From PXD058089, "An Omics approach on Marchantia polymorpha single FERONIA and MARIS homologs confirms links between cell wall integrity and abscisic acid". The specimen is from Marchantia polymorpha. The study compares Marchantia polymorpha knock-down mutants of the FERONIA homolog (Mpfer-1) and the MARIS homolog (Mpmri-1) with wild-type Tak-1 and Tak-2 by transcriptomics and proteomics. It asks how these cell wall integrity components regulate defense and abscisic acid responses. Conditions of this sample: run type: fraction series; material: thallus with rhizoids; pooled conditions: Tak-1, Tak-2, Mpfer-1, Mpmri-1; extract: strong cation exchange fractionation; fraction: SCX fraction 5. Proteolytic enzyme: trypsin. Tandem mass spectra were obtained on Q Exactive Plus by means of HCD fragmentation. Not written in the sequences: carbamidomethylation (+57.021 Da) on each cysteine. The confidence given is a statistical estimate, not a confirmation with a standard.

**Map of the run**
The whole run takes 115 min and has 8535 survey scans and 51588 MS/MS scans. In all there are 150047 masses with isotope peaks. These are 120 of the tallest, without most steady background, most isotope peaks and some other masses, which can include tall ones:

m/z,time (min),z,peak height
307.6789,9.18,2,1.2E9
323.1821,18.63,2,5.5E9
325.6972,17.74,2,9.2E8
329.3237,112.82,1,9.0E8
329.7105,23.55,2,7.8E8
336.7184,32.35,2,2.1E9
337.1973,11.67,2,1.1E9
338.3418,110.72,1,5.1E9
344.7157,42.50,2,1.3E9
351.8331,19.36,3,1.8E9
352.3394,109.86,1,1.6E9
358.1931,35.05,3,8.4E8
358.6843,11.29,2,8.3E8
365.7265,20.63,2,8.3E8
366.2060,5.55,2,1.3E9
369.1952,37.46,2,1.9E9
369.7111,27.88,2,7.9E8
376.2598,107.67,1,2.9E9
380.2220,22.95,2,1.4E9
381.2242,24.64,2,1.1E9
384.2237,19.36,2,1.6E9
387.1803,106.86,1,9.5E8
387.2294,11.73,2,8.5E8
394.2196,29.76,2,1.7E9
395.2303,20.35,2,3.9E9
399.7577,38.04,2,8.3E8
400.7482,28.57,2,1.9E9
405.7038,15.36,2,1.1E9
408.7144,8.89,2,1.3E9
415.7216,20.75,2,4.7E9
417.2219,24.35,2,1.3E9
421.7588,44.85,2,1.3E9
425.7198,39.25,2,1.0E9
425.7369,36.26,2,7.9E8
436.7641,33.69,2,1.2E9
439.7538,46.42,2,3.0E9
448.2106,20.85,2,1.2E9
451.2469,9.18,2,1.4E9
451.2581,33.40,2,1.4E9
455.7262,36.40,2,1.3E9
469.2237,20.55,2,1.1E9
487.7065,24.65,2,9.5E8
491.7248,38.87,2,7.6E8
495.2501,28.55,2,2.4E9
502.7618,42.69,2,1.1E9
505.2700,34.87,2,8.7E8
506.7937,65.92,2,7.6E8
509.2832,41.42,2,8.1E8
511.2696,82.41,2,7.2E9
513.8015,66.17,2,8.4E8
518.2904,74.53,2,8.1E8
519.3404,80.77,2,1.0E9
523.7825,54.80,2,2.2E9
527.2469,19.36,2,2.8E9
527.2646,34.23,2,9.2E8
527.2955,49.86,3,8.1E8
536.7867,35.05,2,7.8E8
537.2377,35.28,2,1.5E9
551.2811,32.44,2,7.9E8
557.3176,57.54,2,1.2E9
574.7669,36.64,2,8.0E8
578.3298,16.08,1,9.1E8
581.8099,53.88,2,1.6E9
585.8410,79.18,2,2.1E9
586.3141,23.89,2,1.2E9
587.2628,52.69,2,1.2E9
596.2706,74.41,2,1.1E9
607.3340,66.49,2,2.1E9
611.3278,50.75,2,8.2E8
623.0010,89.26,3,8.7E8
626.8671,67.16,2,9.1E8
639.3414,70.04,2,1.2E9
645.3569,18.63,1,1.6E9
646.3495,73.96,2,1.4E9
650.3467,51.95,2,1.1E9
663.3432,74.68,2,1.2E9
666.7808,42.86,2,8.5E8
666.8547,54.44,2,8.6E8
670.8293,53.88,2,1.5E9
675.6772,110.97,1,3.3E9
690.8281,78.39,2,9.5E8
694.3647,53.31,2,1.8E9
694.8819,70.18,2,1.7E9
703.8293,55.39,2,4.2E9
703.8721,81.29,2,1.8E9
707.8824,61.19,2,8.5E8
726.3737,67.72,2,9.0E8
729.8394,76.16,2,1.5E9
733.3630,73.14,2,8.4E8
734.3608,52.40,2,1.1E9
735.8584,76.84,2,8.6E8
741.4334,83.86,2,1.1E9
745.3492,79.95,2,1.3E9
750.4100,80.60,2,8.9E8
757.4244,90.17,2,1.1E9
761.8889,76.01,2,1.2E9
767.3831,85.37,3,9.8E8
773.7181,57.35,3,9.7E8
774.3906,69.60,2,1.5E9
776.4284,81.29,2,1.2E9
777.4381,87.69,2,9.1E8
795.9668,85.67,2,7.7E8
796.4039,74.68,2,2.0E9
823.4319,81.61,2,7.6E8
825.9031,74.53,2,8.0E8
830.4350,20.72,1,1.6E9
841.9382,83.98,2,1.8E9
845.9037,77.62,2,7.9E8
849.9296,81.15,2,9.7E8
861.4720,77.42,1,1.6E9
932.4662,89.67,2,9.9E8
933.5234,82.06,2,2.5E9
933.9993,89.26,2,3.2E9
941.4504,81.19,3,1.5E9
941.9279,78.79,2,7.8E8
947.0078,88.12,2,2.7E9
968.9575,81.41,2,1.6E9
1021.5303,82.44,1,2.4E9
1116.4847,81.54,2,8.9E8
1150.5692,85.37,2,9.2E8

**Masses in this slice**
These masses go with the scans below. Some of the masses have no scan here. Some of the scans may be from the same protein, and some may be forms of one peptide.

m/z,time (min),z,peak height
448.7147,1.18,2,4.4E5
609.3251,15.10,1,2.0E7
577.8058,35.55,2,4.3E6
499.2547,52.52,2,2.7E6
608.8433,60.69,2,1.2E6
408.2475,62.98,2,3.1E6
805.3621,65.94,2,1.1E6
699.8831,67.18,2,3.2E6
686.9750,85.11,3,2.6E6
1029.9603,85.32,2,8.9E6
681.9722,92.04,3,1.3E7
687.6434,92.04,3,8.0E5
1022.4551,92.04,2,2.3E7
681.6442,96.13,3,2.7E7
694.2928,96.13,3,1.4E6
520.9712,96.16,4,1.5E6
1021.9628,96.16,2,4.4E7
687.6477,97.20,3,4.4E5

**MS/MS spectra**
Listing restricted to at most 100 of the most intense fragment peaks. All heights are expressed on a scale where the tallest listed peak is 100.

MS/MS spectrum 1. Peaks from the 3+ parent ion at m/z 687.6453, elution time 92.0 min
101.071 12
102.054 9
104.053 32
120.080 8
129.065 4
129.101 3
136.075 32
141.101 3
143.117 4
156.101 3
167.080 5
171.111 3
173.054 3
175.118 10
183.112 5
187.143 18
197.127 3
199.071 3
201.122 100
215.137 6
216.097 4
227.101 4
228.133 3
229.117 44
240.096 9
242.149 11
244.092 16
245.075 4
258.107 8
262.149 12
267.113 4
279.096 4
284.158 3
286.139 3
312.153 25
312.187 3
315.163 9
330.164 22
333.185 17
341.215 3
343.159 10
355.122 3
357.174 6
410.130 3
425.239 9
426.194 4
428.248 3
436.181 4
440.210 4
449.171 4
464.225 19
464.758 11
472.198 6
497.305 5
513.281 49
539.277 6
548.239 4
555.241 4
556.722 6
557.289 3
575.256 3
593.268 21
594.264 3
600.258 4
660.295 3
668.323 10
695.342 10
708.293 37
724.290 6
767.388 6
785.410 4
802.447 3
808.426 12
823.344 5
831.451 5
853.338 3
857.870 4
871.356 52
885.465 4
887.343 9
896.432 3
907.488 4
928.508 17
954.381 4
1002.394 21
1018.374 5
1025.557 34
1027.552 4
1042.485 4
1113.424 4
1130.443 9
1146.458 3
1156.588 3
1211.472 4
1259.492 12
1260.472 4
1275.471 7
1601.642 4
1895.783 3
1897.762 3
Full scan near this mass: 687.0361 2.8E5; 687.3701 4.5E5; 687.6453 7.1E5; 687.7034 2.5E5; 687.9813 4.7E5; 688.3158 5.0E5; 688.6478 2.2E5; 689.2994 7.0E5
Marked peaks:
101.07  imm. Q
102.05  imm. E
104.05  imm. M
129.07  internal GA
136.08  imm. Y
143.12  internal AV-CO
171.11  internal AV
175.12  y1
187.14  internal IT-CO
197.13  internal IT-H2O
201.12  a2
215.14  internal IT
228.13  internal LN
229.12  b2
240.10  internal EQ-H2O
245.08  internal DE
258.11  internal EQ
262.15  y2
279.10  internal YD
312.15  b3-H2O
330.16  b3
333.19  y3
357.17  internal VEQ
425.24  b4-H2O
436.18  y7++
464.23  y4
539.28  b5-H2O
557.29  b5
575.26  y5-H2O
593.27  y5
668.32  b7-NH3
708.29  y6
767.39  b8-NH3
853.34  y7-H2O
871.36  y7
896.43  b9-NH3
Assignment: DITLNGAVEQM(ox)YDEMASR isolated at M+2
Confidence: 0.95
Close rivals: n/a
Protein: Large ribosomal subunit protein eL20 domain-containing protein (AXG93_773s1220, A0A176WAZ8)

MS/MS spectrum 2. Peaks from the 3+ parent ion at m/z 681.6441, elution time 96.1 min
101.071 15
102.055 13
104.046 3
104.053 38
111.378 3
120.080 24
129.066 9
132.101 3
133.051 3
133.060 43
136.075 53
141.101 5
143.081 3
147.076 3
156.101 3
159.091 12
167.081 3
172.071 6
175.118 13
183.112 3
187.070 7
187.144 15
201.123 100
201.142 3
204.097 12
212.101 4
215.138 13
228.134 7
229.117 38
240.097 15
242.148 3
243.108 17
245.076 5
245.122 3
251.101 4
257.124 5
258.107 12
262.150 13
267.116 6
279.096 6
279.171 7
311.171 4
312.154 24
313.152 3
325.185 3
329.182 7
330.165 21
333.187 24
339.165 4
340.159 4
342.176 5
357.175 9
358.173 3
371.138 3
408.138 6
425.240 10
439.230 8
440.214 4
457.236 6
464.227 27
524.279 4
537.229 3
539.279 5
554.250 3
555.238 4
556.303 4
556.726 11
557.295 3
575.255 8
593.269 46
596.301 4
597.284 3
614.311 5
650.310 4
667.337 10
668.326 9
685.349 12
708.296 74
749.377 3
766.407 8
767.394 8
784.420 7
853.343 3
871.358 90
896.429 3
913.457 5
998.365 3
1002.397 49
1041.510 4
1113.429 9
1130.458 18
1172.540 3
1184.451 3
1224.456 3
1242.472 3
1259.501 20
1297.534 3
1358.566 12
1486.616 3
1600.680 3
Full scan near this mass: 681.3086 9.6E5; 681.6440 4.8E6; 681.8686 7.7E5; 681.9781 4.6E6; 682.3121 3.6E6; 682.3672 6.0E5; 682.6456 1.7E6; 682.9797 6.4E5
Marked peaks:
101.07  imm. Q
102.06  imm. E
104.05  imm. M
129.07  internal GA
136.08  imm. Y
172.07  internal NG
175.12  y1
187.14  internal IT-CO
201.12  a2
215.14  internal IT
228.13  internal LN
229.12  b2
240.10  internal EQ-H2O
243.11  internal NGA
245.08  internal DE
245.12  y2-NH3
251.10  internal YD-CO
258.11  internal EQ
262.15  y2
279.10  internal YD
311.17  internal TLN-H2O
312.15  b3-H2O
329.18  internal TLN
330.17  b3
333.19  y3
339.17  internal VEQ-H2O
342.18  internal NGAV
357.18  internal VEQ
408.14  internal YDE
425.24  b4-H2O
464.23  y4
539.28  b5-H2O
556.73  y9-H2O++
557.30  b5
575.26  y5-H2O
593.27  y5
596.30  b6-H2O
597.28  b6-NH3
614.31  b6
667.34  b7-H2O
668.33  b7-NH3
685.35  b7
708.30  y6
766.41  b8-H2O
767.39  b8-NH3
784.42  b8
853.34  y7-H2O
871.36  y7
896.43  b9-NH3
913.46  b9
1002.40  y8
1041.51  b10
1113.43  y9-NH3
1130.46  y9
1242.47  y10-NH3
1259.50  y10
1358.57  y11
1486.62  y13
1600.68  y14
Assignment: DITLNGAVEQMYDEMASR
Confidence: 0.99
Close rivals: n/a
Protein: Large ribosomal subunit protein eL20 domain-containing protein (AXG93_773s1220, A0A176WAZ8)

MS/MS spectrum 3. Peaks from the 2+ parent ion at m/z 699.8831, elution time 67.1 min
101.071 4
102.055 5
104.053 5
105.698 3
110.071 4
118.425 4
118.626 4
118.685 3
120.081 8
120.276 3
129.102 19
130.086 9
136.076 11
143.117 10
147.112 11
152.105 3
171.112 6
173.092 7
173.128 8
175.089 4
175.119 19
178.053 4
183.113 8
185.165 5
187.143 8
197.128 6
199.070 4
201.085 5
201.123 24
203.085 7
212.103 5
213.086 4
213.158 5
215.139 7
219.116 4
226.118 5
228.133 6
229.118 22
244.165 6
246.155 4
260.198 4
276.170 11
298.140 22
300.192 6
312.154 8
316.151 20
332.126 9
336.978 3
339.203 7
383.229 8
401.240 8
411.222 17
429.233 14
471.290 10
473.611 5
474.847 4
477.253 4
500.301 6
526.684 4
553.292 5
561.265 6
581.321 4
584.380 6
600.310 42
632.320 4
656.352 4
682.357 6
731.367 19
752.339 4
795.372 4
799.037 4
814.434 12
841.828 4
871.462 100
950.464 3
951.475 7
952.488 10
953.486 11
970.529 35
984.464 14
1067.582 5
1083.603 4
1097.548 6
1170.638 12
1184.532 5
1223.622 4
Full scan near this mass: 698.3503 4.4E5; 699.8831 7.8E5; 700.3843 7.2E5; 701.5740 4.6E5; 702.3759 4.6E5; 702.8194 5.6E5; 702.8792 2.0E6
Marked peaks:
101.07  imm. Q
102.06  imm. E
143.12  internal GL-CO
171.11  internal GL
173.09  internal EA-CO
175.12  y1
185.17  internal LV-CO
187.14  internal LT-CO
197.13  internal LT-H2O
201.09  internal EA
201.12  a2
213.16  internal LV
215.14  internal LT
229.12  b2
298.14  b3-H2O
300.19  internal SLV
316.15  b3
401.24  a4
411.22  b4-H2O
429.23  b4
477.25  y9-NH3++
600.31  y5
814.43  y7
871.46  y8
970.53  y9
1083.60  y10
1170.64  y11
Assignment: VESLVGLTPEAQR
Confidence: 0.99
Close rivals: n/a
Protein: Acyl-[acyl-carrier-protein] desaturase (AXG93_4620s1110, A0A176VX12)

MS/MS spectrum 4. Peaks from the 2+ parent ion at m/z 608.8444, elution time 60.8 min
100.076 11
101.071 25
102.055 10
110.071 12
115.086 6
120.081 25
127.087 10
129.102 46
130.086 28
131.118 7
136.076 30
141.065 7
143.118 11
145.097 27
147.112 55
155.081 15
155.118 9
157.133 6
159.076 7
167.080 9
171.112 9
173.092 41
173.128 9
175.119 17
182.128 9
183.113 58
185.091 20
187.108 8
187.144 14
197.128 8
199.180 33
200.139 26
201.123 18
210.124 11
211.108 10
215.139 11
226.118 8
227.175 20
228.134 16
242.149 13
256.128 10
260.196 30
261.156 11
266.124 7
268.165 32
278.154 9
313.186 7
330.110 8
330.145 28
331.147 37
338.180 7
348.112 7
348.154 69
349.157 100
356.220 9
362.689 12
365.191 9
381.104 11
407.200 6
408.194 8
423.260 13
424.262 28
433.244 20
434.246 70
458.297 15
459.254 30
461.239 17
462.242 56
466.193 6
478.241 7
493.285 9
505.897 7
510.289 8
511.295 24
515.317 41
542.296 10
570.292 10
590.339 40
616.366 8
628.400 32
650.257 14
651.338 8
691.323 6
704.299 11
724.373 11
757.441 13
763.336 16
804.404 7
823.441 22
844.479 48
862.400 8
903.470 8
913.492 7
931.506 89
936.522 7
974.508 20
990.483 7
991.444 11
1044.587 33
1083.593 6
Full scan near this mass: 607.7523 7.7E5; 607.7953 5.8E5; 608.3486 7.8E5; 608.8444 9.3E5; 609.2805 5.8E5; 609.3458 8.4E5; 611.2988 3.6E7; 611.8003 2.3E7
Marked peaks:
102.06  imm. E
129.10  y1-H2O
130.09  y1-NH3
145.10  a2
147.11  y1
155.08  b2-H2O
173.09  b2
256.13  internal GPT
260.20  y2
268.17  b3-H2O
458.30  y4
515.32  y5
628.40  y6
757.44  y7
844.48  y8
913.49  y9-H2O
931.51  y9
1044.59  y10
Assignment: ATLSSELGPTIK
Confidence: 0.99
Close rivals: n/a
Protein: TORTIFOLIA1/SINE1-2 N-terminal domain-containing protein (Mp_1g19470, A0AAF6ARW8)

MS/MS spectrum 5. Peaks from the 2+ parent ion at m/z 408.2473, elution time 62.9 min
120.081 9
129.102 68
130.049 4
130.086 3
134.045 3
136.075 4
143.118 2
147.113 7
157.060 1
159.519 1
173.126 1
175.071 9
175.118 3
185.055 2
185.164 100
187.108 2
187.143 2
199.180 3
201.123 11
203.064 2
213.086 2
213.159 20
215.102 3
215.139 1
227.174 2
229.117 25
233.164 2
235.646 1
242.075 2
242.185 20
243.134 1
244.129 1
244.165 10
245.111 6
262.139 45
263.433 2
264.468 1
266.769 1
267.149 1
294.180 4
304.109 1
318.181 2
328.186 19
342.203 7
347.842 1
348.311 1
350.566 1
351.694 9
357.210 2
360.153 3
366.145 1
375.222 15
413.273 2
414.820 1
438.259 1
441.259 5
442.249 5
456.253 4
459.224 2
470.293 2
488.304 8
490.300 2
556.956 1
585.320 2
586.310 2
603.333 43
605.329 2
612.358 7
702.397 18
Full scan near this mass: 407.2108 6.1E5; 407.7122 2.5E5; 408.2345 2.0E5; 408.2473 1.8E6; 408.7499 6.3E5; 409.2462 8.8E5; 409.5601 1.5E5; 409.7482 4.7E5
Marked peaks:
129.10  y1-H2O
130.09  y1-NH3
147.11  y1
185.16  a2
187.11  internal VD-CO
199.18  internal LL-CO
201.12  internal DL-CO
213.16  b2
215.10  internal VD
227.17  internal LL
229.12  internal DL
244.13  y2-H2O
245.11  y2-NH3
262.14  y2
328.19  b3
342.20  internal DLL
357.21  y3-H2O
375.22  y3
470.29  y4-H2O
488.30  y4
585.32  y5-H2O
586.31  y5-NH3
603.33  y5
702.40  y6
Assignment: LVDLLDK
Confidence: 0.60
Close rivals: LVDLLKD [0.30]
Different peptides fit this precursor.
Protein: Protein unc-45 homolog B (AXG93_1480s1100, A0A176W1K8), if the peptide is right

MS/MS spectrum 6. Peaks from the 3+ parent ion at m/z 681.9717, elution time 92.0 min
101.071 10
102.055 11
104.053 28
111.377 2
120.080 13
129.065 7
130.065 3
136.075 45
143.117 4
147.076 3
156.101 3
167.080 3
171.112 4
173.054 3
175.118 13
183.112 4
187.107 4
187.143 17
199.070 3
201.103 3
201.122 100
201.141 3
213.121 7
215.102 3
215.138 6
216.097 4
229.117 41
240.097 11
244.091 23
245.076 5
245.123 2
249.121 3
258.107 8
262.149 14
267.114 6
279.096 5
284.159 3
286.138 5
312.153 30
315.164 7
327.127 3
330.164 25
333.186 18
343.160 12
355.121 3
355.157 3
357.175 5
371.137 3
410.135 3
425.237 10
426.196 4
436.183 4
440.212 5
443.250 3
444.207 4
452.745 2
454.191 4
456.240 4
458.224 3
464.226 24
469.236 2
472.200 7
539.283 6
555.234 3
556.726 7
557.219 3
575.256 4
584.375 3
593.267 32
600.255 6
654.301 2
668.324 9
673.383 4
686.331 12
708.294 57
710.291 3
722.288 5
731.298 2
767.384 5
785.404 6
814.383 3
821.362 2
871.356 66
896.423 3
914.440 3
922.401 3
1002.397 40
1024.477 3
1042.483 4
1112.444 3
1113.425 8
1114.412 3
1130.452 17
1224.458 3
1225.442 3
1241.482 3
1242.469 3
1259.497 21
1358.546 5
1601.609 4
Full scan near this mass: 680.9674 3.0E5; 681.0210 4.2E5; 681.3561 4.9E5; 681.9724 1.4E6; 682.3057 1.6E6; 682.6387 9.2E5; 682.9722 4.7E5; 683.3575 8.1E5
Against scan 2, the neutral mass is about 0.98 Da heavier. The peaks in common include that scan's y3, y4, y5, y6, y7, y8, y9 and y10. Moved by the same mass: that scan's b7 to 686.33, b8 to 785.40, b9 to 914.44.
Marked peaks:
101.07  imm. Q
102.06  imm. E
104.05  imm. M
129.07  internal GA
136.08  imm. Y
143.12  internal AV-CO
171.11  internal AV
173.05  internal N(deam)G
175.12  y1
187.14  internal IT-CO
201.12  a2
215.14  internal IT
229.12  b2
240.10  internal EQ-H2O
244.09  internal N(deam)GA
245.08  internal DE
245.12  y2-NH3
258.11  internal EQ
262.15  y2
279.10  internal YD
286.14  internal LN(deam)G
312.15  b3-H2O
330.16  b3
333.19  y3
343.16  internal N(deam)GAV
357.18  internal VEQ
410.14  internal MYD
425.24  b4-H2O
436.18  y7++
443.25  b4
464.23  y4
556.73  y9-H2O++
557.22  y9-NH3++
575.26  y5-H2O
593.27  y5
668.32  b7-H2O
686.33  b7
708.29  y6
767.38  b8-H2O
785.40  b8
871.36  y7
896.42  b9-H2O
914.44  b9
1002.40  y8
1112.44  y9-H2O
1113.43  y9-NH3
1130.45  y9
1241.48  y10-H2O
1242.47  y10-NH3
1259.50  y10
Assignment: DITLN(deam)GAVEQMYDEMASR
Confidence: 0.90
Close rivals: n/a
Protein: Large ribosomal subunit protein eL20 domain-containing protein (AXG93_773s1220, A0A176WAZ8)

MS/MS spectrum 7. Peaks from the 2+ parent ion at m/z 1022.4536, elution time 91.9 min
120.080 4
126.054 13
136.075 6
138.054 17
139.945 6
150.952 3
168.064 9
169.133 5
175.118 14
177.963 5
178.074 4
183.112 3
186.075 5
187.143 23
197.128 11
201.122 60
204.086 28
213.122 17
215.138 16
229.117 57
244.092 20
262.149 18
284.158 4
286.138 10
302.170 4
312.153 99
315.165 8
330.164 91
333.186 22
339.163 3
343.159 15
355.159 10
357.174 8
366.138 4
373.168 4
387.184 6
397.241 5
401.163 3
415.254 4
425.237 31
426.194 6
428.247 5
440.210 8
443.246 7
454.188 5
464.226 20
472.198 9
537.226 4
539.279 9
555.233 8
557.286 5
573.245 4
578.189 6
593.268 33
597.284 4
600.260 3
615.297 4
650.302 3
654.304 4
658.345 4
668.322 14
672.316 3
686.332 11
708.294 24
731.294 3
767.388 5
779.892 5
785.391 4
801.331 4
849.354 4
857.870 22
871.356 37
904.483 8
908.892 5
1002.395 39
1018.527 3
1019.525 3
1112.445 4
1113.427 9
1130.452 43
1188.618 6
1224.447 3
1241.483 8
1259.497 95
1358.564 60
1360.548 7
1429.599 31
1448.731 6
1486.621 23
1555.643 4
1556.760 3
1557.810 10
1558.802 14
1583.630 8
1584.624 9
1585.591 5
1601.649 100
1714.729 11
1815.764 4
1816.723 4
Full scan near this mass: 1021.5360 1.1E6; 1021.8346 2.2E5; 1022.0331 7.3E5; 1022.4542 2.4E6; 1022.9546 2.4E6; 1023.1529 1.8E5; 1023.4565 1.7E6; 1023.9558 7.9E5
The same neutral mass as scan 6, at another charge and at about the same time. Shared peaks include scan 6's y3, y4, y5, y6, y7, y8, y9 and y10.
Marked peaks:
136.08  imm. Y
175.12  y1
187.14  internal IT-CO
197.13  internal IT-H2O
201.12  a2
215.14  internal IT
229.12  b2
244.09  internal N(deam)GA
262.15  y2
286.14  internal LN(deam)G
302.17  a3
312.15  b3-H2O
330.16  b3
333.19  y3
339.16  internal VEQ-H2O
343.16  internal N(deam)GAV
357.17  internal VEQ
387.18  internal TLN(deam)G
415.25  a4
425.24  b4-H2O
443.25  b4
464.23  y4
593.27  y5
597.28  b6-H2O
615.30  b6
668.32  b7-H2O
686.33  b7
708.29  y6
767.39  b8-H2O
801.33  y14++
849.35  y15-NH3++
857.87  y15++
871.36  y7
1002.40  y8
1112.45  y9-H2O
1113.43  y9-NH3
1130.45  y9
1241.48  y10-H2O
1259.50  y10
1358.56  y11
1429.60  y12
1486.62  y13
1583.63  y14-H2O
1584.62  y14-NH3
1601.65  y14
1714.73  y15
1815.76  y16
Assignment: DITLN(deam)GAVEQMYDEMASR
Confidence: 0.98
Close rivals: n/a
Protein: Large ribosomal subunit protein eL20 domain-containing protein (AXG93_773s1220, A0A176WAZ8)

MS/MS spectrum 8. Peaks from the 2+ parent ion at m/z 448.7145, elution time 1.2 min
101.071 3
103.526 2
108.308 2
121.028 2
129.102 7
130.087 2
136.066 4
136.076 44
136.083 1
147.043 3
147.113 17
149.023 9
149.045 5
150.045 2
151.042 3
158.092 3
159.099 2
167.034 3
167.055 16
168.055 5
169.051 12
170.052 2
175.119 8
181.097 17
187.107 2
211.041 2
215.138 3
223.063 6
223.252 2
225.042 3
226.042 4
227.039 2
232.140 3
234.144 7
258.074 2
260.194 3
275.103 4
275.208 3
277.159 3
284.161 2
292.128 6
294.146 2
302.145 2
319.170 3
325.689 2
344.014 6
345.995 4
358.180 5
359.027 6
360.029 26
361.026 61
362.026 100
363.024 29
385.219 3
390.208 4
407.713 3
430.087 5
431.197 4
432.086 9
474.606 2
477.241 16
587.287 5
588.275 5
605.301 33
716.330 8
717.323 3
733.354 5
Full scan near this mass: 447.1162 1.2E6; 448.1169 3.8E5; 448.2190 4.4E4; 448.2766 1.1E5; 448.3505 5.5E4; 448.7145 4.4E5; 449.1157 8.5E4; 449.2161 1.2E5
Marked peaks:
101.07  imm. Q
136.08  imm. Y
158.09  y1-NH3
175.12  y1
275.10  b2-NH3
292.13  b2
294.15  y6-H2O++
302.15  y3-NH3
319.17  y3
358.18  y7-H2O++
390.21  y4
477.24  y5
587.29  y6-H2O
588.28  y6-NH3
605.30  y6
716.33  y7-NH3
733.35  y7
Assignment: YQQSAGSR
Confidence: 0.99
Close rivals: n/a
Protein: SAM-dependent methyltransferase TRM5/TYW2-type domain-containing protein (AXG93_313s1240, A0A176VFY1)

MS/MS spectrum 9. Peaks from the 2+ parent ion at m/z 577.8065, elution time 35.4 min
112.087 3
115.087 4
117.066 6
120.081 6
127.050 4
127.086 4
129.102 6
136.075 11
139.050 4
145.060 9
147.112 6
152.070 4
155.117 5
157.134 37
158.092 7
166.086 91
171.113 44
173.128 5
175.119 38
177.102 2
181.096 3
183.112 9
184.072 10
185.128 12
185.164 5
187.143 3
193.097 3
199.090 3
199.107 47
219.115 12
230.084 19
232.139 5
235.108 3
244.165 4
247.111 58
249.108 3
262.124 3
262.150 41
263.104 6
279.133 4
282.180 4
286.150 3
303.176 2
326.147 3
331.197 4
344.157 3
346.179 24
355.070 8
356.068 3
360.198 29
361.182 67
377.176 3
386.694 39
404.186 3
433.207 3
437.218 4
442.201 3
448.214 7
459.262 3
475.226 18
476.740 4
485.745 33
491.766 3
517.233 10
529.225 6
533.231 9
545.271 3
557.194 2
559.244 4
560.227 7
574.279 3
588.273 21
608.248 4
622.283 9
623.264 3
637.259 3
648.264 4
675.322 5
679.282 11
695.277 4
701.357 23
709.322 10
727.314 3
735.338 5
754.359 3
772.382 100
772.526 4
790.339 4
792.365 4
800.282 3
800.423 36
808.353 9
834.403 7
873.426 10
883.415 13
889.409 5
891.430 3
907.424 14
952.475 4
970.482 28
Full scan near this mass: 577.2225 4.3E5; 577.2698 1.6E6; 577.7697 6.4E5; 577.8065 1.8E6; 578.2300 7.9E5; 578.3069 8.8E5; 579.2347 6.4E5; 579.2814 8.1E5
Marked peaks:
129.10  y1-H2O
147.11  y1
157.13  a2
185.13  b2
244.17  y2
279.13  y5-NH3++
282.18  b3
331.20  y3
386.69  y7++
437.22  y8++
476.74  y9-H2O++
485.75  y9++
529.23  internal PTNES
574.28  y5
675.32  y6
772.38  y7
873.43  y8
952.48  y9-H2O
970.48  y9
Assignment: ALPTPTNESPK
Confidence: 0.99
Close rivals: n/a
Protein: Large ribosomal subunit protein eL20 domain-containing protein (AXG93_773s1220, A0A176WAZ8)

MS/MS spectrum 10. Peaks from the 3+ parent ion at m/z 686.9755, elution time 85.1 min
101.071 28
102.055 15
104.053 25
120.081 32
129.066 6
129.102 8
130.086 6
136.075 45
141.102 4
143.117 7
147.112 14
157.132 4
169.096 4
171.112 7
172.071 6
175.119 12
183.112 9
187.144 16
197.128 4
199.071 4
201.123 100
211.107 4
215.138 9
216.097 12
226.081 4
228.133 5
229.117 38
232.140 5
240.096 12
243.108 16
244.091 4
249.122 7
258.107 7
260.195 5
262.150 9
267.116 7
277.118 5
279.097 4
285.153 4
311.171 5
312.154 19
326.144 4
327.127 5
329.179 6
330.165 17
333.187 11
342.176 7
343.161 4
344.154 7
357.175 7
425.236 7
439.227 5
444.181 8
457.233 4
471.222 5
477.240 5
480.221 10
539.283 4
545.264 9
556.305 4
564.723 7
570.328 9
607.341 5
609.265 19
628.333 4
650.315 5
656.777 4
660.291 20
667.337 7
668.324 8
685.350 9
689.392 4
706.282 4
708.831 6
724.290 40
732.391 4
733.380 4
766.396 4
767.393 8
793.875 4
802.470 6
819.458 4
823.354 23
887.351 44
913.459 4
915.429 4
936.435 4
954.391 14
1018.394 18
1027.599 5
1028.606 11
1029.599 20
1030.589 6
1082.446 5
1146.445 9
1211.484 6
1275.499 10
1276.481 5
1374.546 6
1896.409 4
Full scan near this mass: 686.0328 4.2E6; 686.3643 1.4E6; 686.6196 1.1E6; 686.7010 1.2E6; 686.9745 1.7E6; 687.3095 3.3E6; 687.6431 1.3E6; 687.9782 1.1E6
Against scan 2, this peptide measures about 15.99 Da heavier. Shared peaks include scan 2's b2, b3, b7, b9, y1, y2 and y3. Moved by the same mass: that scan's y4 to 480.22, y5 to 609.27, y6 to 724.29, y7 to 887.35, y8 to 1018.39.
Marked peaks:
101.07  imm. Q
102.06  imm. E
104.05  imm. M
129.07  internal GA
136.08  imm. Y
143.12  internal AV-CO
171.11  internal AV
172.07  internal NG
175.12  y1
187.14  internal IT-CO
197.13  internal IT-H2O
201.12  a2
211.11  b2-H2O
215.14  internal IT
228.13  internal LN
229.12  b2
240.10  internal EQ-H2O
243.11  internal NGA
258.11  internal EQ
262.15  y2
279.10  internal YD
285.15  internal LNG
311.17  internal TLN-H2O
312.15  b3-H2O
329.18  internal TLN
330.17  b3
333.19  y3
342.18  internal NGAV
357.18  internal VEQ
425.24  b4-H2O
444.18  y7++
480.22  y4
539.28  b5-H2O
545.26  y5-CH4SO
564.72  y9-H2O++
609.27  y5
660.29  y6-CH4SO
667.34  b7-H2O
668.32  b7-NH3
685.35  b7
706.28  y6-H2O
724.29  y6
767.39  b8-NH3
823.35  y7-CH4SO
887.35  y7
913.46  b9
954.39  y8-CH4SO
1018.39  y8
1082.45  y9-CH4SO
1146.45  y9
1275.50  y10
Assignment: DITLNGAVEQMYDEM(ox)ASR
Confidence: 0.99
Close rivals: n/a
Protein: Large ribosomal subunit protein eL20 domain-containing protein (AXG93_773s1220, A0A176WAZ8)

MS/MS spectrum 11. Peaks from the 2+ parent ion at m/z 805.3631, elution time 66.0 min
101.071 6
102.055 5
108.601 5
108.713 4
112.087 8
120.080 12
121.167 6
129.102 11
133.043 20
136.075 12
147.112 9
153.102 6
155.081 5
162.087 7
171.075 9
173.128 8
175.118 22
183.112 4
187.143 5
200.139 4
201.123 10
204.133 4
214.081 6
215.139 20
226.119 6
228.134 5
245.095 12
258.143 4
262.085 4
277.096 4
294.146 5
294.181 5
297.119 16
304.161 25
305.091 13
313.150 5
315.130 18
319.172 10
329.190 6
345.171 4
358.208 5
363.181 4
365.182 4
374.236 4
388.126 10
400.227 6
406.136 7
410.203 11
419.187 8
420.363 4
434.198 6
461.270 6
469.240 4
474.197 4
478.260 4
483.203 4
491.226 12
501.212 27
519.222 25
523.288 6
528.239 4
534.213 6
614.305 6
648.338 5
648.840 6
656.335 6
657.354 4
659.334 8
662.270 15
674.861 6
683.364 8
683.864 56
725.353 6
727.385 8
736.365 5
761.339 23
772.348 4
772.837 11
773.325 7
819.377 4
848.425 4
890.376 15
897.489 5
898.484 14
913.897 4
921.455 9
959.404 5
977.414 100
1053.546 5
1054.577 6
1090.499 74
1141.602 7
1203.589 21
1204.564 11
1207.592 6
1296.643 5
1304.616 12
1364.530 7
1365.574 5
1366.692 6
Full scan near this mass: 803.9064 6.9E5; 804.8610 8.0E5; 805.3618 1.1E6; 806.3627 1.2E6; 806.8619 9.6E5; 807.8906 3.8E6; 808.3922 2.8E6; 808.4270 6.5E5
Marked peaks:
101.07  imm. Q
102.06  imm. E
112.09  imm. R-NH3
133.04  imm. C(cam)
173.13  internal IS-CO
175.12  y1
183.11  internal IS-H2O
187.14  internal TL-CO
200.14  internal VQ-CO
201.12  internal IS
215.14  internal TL
228.13  internal VQ
262.09  internal CT
277.10  a3
304.16  y2
305.09  b3
388.13  b4-H2O
406.14  b4
419.19  y3
491.23  a5
501.21  b5-H2O
519.22  b5
534.21  y4
662.27  y5
761.34  y6
890.38  y7
959.40  y8-H2O
977.41  y8
1090.50  y9
1203.59  y10
Assignment: SGCTLISEVQDDER isolated at M+1
Confidence: 0.99
Close rivals: n/a
Protein: SAM-dependent methyltransferase TRM5/TYW2-type domain-containing protein (AXG93_313s1240, A0A176VFY1)

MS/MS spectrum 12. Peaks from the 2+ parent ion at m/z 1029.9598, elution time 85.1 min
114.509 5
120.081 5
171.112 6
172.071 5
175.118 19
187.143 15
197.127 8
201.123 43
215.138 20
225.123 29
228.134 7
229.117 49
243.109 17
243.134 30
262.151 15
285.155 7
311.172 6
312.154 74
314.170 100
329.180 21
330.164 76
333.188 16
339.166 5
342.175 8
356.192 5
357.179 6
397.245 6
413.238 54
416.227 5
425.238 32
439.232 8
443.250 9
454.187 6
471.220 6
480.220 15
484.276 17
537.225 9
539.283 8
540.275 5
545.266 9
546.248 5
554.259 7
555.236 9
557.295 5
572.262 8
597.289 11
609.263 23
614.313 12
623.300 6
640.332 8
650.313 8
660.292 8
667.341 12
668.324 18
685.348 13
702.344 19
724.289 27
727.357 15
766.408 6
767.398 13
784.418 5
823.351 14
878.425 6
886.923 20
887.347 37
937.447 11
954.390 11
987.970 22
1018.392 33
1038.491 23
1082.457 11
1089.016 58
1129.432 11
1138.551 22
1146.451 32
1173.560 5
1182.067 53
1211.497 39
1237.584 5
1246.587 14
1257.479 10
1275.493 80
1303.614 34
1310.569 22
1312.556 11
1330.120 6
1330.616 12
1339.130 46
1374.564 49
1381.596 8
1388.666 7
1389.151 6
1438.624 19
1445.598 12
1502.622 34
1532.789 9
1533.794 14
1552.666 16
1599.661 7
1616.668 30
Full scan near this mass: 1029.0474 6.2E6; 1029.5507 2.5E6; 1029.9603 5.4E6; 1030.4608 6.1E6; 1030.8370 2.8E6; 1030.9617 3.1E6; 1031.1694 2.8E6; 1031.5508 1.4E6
The same neutral mass as scan 10, in a different charge state and at about the same time. Shared peaks include scan 10's y3, y4, y5, y6, y7, y8, y9 and y10.
Marked peaks:
171.11  internal AV
172.07  internal NG
175.12  y1
187.14  internal IT-CO
197.13  internal IT-H2O
201.12  a2
215.14  internal IT
228.13  internal LN
229.12  b2
243.11  internal NGA
262.15  y2
285.16  internal LNG
311.17  internal TLN-H2O
312.15  b3-H2O
329.18  internal TLN
330.16  b3
333.19  y3
342.18  internal NGAV
356.19  internal LNGA
416.23  y4-CH4SO
425.24  b4-H2O
443.25  b4
480.22  y4
539.28  b5-H2O
545.27  y5-CH4SO
557.30  b5
597.29  b6-NH3
609.26  y5
614.31  b6
660.29  y6-CH4SO
667.34  b7-H2O
668.32  b7-NH3
685.35  b7
724.29  y6
766.41  b8-H2O
767.40  b8-NH3
784.42  b8
823.35  y7-CH4SO
887.35  y7
954.39  y8-CH4SO
1018.39  y8
1082.46  y9-CH4SO
1129.43  y9-NH3
1146.45  y9
1211.50  y10-CH4SO
1257.48  y10-H2O
1275.49  y10
1310.57  y11-CH4SO
1374.56  y11
1381.60  y12-CH4SO
1438.62  y13-CH4SO
1445.60  y12
1502.62  y13
1552.67  y14-CH4SO
1616.67  y14
Assignment: DITLNGAVEQMYDEM(ox)ASR
Confidence: 0.99
Close rivals: n/a
Protein: Large ribosomal subunit protein eL20 domain-containing protein (AXG93_773s1220, A0A176WAZ8)

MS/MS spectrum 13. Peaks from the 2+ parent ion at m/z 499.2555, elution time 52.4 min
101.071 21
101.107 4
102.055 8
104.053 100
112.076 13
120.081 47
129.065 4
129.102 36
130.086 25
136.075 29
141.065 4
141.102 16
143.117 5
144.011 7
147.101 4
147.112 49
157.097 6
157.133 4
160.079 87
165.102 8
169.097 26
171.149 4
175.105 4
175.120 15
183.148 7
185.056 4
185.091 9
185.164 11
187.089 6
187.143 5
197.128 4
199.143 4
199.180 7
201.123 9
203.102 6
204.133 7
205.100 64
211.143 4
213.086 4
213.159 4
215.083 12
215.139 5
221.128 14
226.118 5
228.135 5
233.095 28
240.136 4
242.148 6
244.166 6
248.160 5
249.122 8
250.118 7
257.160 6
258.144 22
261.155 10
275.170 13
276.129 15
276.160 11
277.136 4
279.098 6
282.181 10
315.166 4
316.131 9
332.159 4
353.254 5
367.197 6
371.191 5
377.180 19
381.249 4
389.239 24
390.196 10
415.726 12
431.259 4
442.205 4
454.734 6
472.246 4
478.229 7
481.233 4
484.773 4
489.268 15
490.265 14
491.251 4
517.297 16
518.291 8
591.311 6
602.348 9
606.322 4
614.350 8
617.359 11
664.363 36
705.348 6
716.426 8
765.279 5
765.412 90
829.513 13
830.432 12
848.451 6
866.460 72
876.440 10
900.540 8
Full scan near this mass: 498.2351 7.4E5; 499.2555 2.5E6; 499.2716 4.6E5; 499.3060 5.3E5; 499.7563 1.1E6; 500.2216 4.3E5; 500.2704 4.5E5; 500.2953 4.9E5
Marked peaks:
101.07  imm. Q
101.11  imm. K
102.06  imm. E
104.05  imm. M
120.08  imm. F
129.10  y1-H2O
130.09  y1-NH3
147.11  y1
175.11  internal TT-CO
185.09  internal TT-H2O
203.10  internal TT
205.10  a2
215.08  b2-H2O
221.13  internal TF-CO
233.10  b2
242.15  internal QL
249.12  internal TF
258.14  y2-H2O
316.13  b3-H2O
371.19  internal QLE
377.18  internal TFQ
389.24  y3
478.23  internal TTFQ
490.27  internal TFQL
517.30  y4
664.36  y5
765.41  y6
848.45  y7-H2O
866.46  y7
Assignment: MTTFQLEK
Confidence: 0.99
Close rivals: n/a
Protein: Geranylgeranyl transferase type-2 subunit beta (AXG93_613s1110, A0A176VKL8)

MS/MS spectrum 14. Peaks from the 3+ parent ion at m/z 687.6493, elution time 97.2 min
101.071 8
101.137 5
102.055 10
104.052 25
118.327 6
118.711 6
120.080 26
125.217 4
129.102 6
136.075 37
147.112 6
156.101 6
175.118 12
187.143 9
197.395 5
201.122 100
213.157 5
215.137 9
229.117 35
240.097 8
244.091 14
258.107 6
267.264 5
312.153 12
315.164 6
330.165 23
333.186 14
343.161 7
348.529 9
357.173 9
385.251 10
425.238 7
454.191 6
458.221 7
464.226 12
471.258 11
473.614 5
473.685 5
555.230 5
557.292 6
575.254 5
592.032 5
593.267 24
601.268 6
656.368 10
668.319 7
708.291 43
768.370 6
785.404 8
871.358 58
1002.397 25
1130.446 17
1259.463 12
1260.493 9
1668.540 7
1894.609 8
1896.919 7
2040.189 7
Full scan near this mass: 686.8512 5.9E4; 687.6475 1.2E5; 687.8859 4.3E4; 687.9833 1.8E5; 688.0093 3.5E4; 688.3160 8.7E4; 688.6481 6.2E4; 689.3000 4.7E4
Marked peaks:
101.07  imm. Q
102.06  imm. E
104.05  imm. M
136.08  imm. Y
175.12  y1
187.14  internal IT-CO
201.12  a2
215.14  internal IT
229.12  b2
240.10  internal EQ-H2O
258.11  internal EQ
312.15  b3-H2O
330.17  b3
333.19  y3
357.17  internal VEQ
425.24  b4-H2O
464.23  y4
557.29  b5
575.25  y5-H2O
593.27  y5
668.32  b7-NH3
708.29  y6
871.36  y7
Assignment: DITLNGAVEQM(ox)YDEMASR isolated at M+2
Confidence: 0.50
Close rivals: DITLN(deam)GAVEQM(ox)YDEMASR isolated at M+1 [0.35]
Either deamidation, or the instrument picked a heavier isotope.
Protein: Large ribosomal subunit protein eL20 domain-containing protein (AXG93_773s1220, A0A176WAZ8)

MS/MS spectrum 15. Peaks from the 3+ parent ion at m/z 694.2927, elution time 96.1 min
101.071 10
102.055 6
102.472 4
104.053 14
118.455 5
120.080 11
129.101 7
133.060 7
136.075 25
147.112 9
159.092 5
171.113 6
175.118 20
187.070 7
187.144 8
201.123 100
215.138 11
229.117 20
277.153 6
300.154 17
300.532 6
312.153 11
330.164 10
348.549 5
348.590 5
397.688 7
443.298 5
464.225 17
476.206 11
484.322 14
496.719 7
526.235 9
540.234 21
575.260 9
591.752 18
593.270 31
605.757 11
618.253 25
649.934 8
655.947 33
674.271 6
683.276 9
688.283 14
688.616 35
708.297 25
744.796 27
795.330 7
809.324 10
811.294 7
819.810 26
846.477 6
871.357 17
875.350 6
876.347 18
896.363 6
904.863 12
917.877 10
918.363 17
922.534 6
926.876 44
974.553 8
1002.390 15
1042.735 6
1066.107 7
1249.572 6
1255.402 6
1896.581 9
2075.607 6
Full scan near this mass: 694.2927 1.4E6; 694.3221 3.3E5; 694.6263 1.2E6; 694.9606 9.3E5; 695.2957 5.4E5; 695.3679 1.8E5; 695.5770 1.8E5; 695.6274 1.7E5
Against scan 2, this peptide measures about 37.95 Da heavier. Recurring here: that scan's b2, b3, y1, y4, y5, y6, y7 and y8.
Marked peaks:
101.07  imm. Q
102.06  imm. E
104.05  imm. M
136.08  imm. Y
171.11  internal AV
175.12  y1
187.14  internal IT-CO
201.12  a2
215.14  internal IT
229.12  b2
312.15  b3-H2O
330.16  b3
464.23  y4
575.26  y5-H2O
593.27  y5
618.25  y16+++
655.95  y17+++
688.28  precursor-H2O+++
688.62  precursor-NH3+++
708.30  y6
811.29  y14-NH3++
819.81  y14++
871.36  y7
876.35  y15++
917.88  y16-H2O++
918.36  y16-NH3++
926.88  y16++
1002.39  y8
Assignment: DITLNGAVEQMYDEMASR and a calcium ion in place of two protons (+37.947 Da), position not fixed by the fragments
Confidence: 0.90
Close rivals: n/a
Protein: Large ribosomal subunit protein eL20 domain-containing protein (AXG93_773s1220, A0A176WAZ8)

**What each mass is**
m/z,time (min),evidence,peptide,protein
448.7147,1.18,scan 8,YQQSAGSR,SAM-dependent methyltransferase TRM5/TYW2-type domain-containing protein (A0A176VFY1)
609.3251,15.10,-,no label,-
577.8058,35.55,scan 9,ALPTPTNESPK,Large ribosomal subunit protein eL20 domain-containing protein (A0A176WAZ8)
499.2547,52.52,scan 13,MTTFQLEK,Geranylgeranyl transferase type-2 subunit beta (A0A176VKL8)
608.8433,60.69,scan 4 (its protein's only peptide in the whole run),ATLSSELGPTIK,TORTIFOLIA1/SINE1-2 N-terminal domain-containing protein (A0AAF6ARW8) (rests on one peptide)
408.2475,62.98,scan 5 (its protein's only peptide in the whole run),LVDLLDK (uncertain),"Protein unc-45 homolog B (A0A176W1K8), if the peptide is right (rests on one peptide)"
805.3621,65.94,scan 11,SGCTLISEVQDDER isolated at M+1,SAM-dependent methyltransferase TRM5/TYW2-type domain-containing protein (A0A176VFY1)
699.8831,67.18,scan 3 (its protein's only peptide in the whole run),VESLVGLTPEAQR,Acyl-[acyl-carrier-protein] desaturase (A0A176VX12) (rests on one peptide)
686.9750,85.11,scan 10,DITLNGAVEQMYDEM(ox)ASR,Large ribosomal subunit protein eL20 domain-containing protein (A0A176WAZ8)
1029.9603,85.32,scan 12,DITLNGAVEQMYDEM(ox)ASR,Large ribosomal subunit protein eL20 domain-containing protein (A0A176WAZ8)
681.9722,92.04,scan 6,DITLN(deam)GAVEQMYDEMASR,Large ribosomal subunit protein eL20 domain-containing protein (A0A176WAZ8)
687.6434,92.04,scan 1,DITLNGAVEQM(ox)YDEMASR isolated at M+2,Large ribosomal subunit protein eL20 domain-containing protein (A0A176WAZ8)
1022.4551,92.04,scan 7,DITLN(deam)GAVEQMYDEMASR,Large ribosomal subunit protein eL20 domain-containing protein (A0A176WAZ8)
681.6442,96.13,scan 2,DITLNGAVEQMYDEMASR,Large ribosomal subunit protein eL20 domain-containing protein (A0A176WAZ8)
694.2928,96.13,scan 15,DITLNGAVEQMYDEMASR with a calcium ion in place of two protons (+37.947 Da) (unlocalised),Large ribosomal subunit protein eL20 domain-containing protein (A0A176WAZ8)
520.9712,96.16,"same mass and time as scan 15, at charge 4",DITLNGAVEQMYDEMASR + a calcium ion in place of two protons (+37.947 Da) (site open),Large ribosomal subunit protein eL20 domain-containing protein (A0A176WAZ8)
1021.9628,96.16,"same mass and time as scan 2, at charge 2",DITLNGAVEQMYDEMASR,Large ribosomal subunit protein eL20 domain-containing protein (A0A176WAZ8)
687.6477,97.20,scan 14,DITLNGAVEQM(ox)YDEMASR isolated at M+2 (uncertain),Large ribosomal subunit protein eL20 domain-containing protein (A0A176WAZ8)

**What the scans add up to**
- Scans 1, 2, 6, 7, 9, 10, 12, 14 and 15: 2 peptides of Large ribosomal subunit protein eL20 domain-containing protein (AXG93_773s1220, A0A176WAZ8). These scans cover residues 59-69 and 142-159 of its 222 residues.
- Scans 8 and 11: 2 peptides of SAM-dependent methyltransferase TRM5/TYW2-type domain-containing protein (AXG93_313s1240, A0A176VFY1). These scans cover residues 277-298 of its 1095 residues.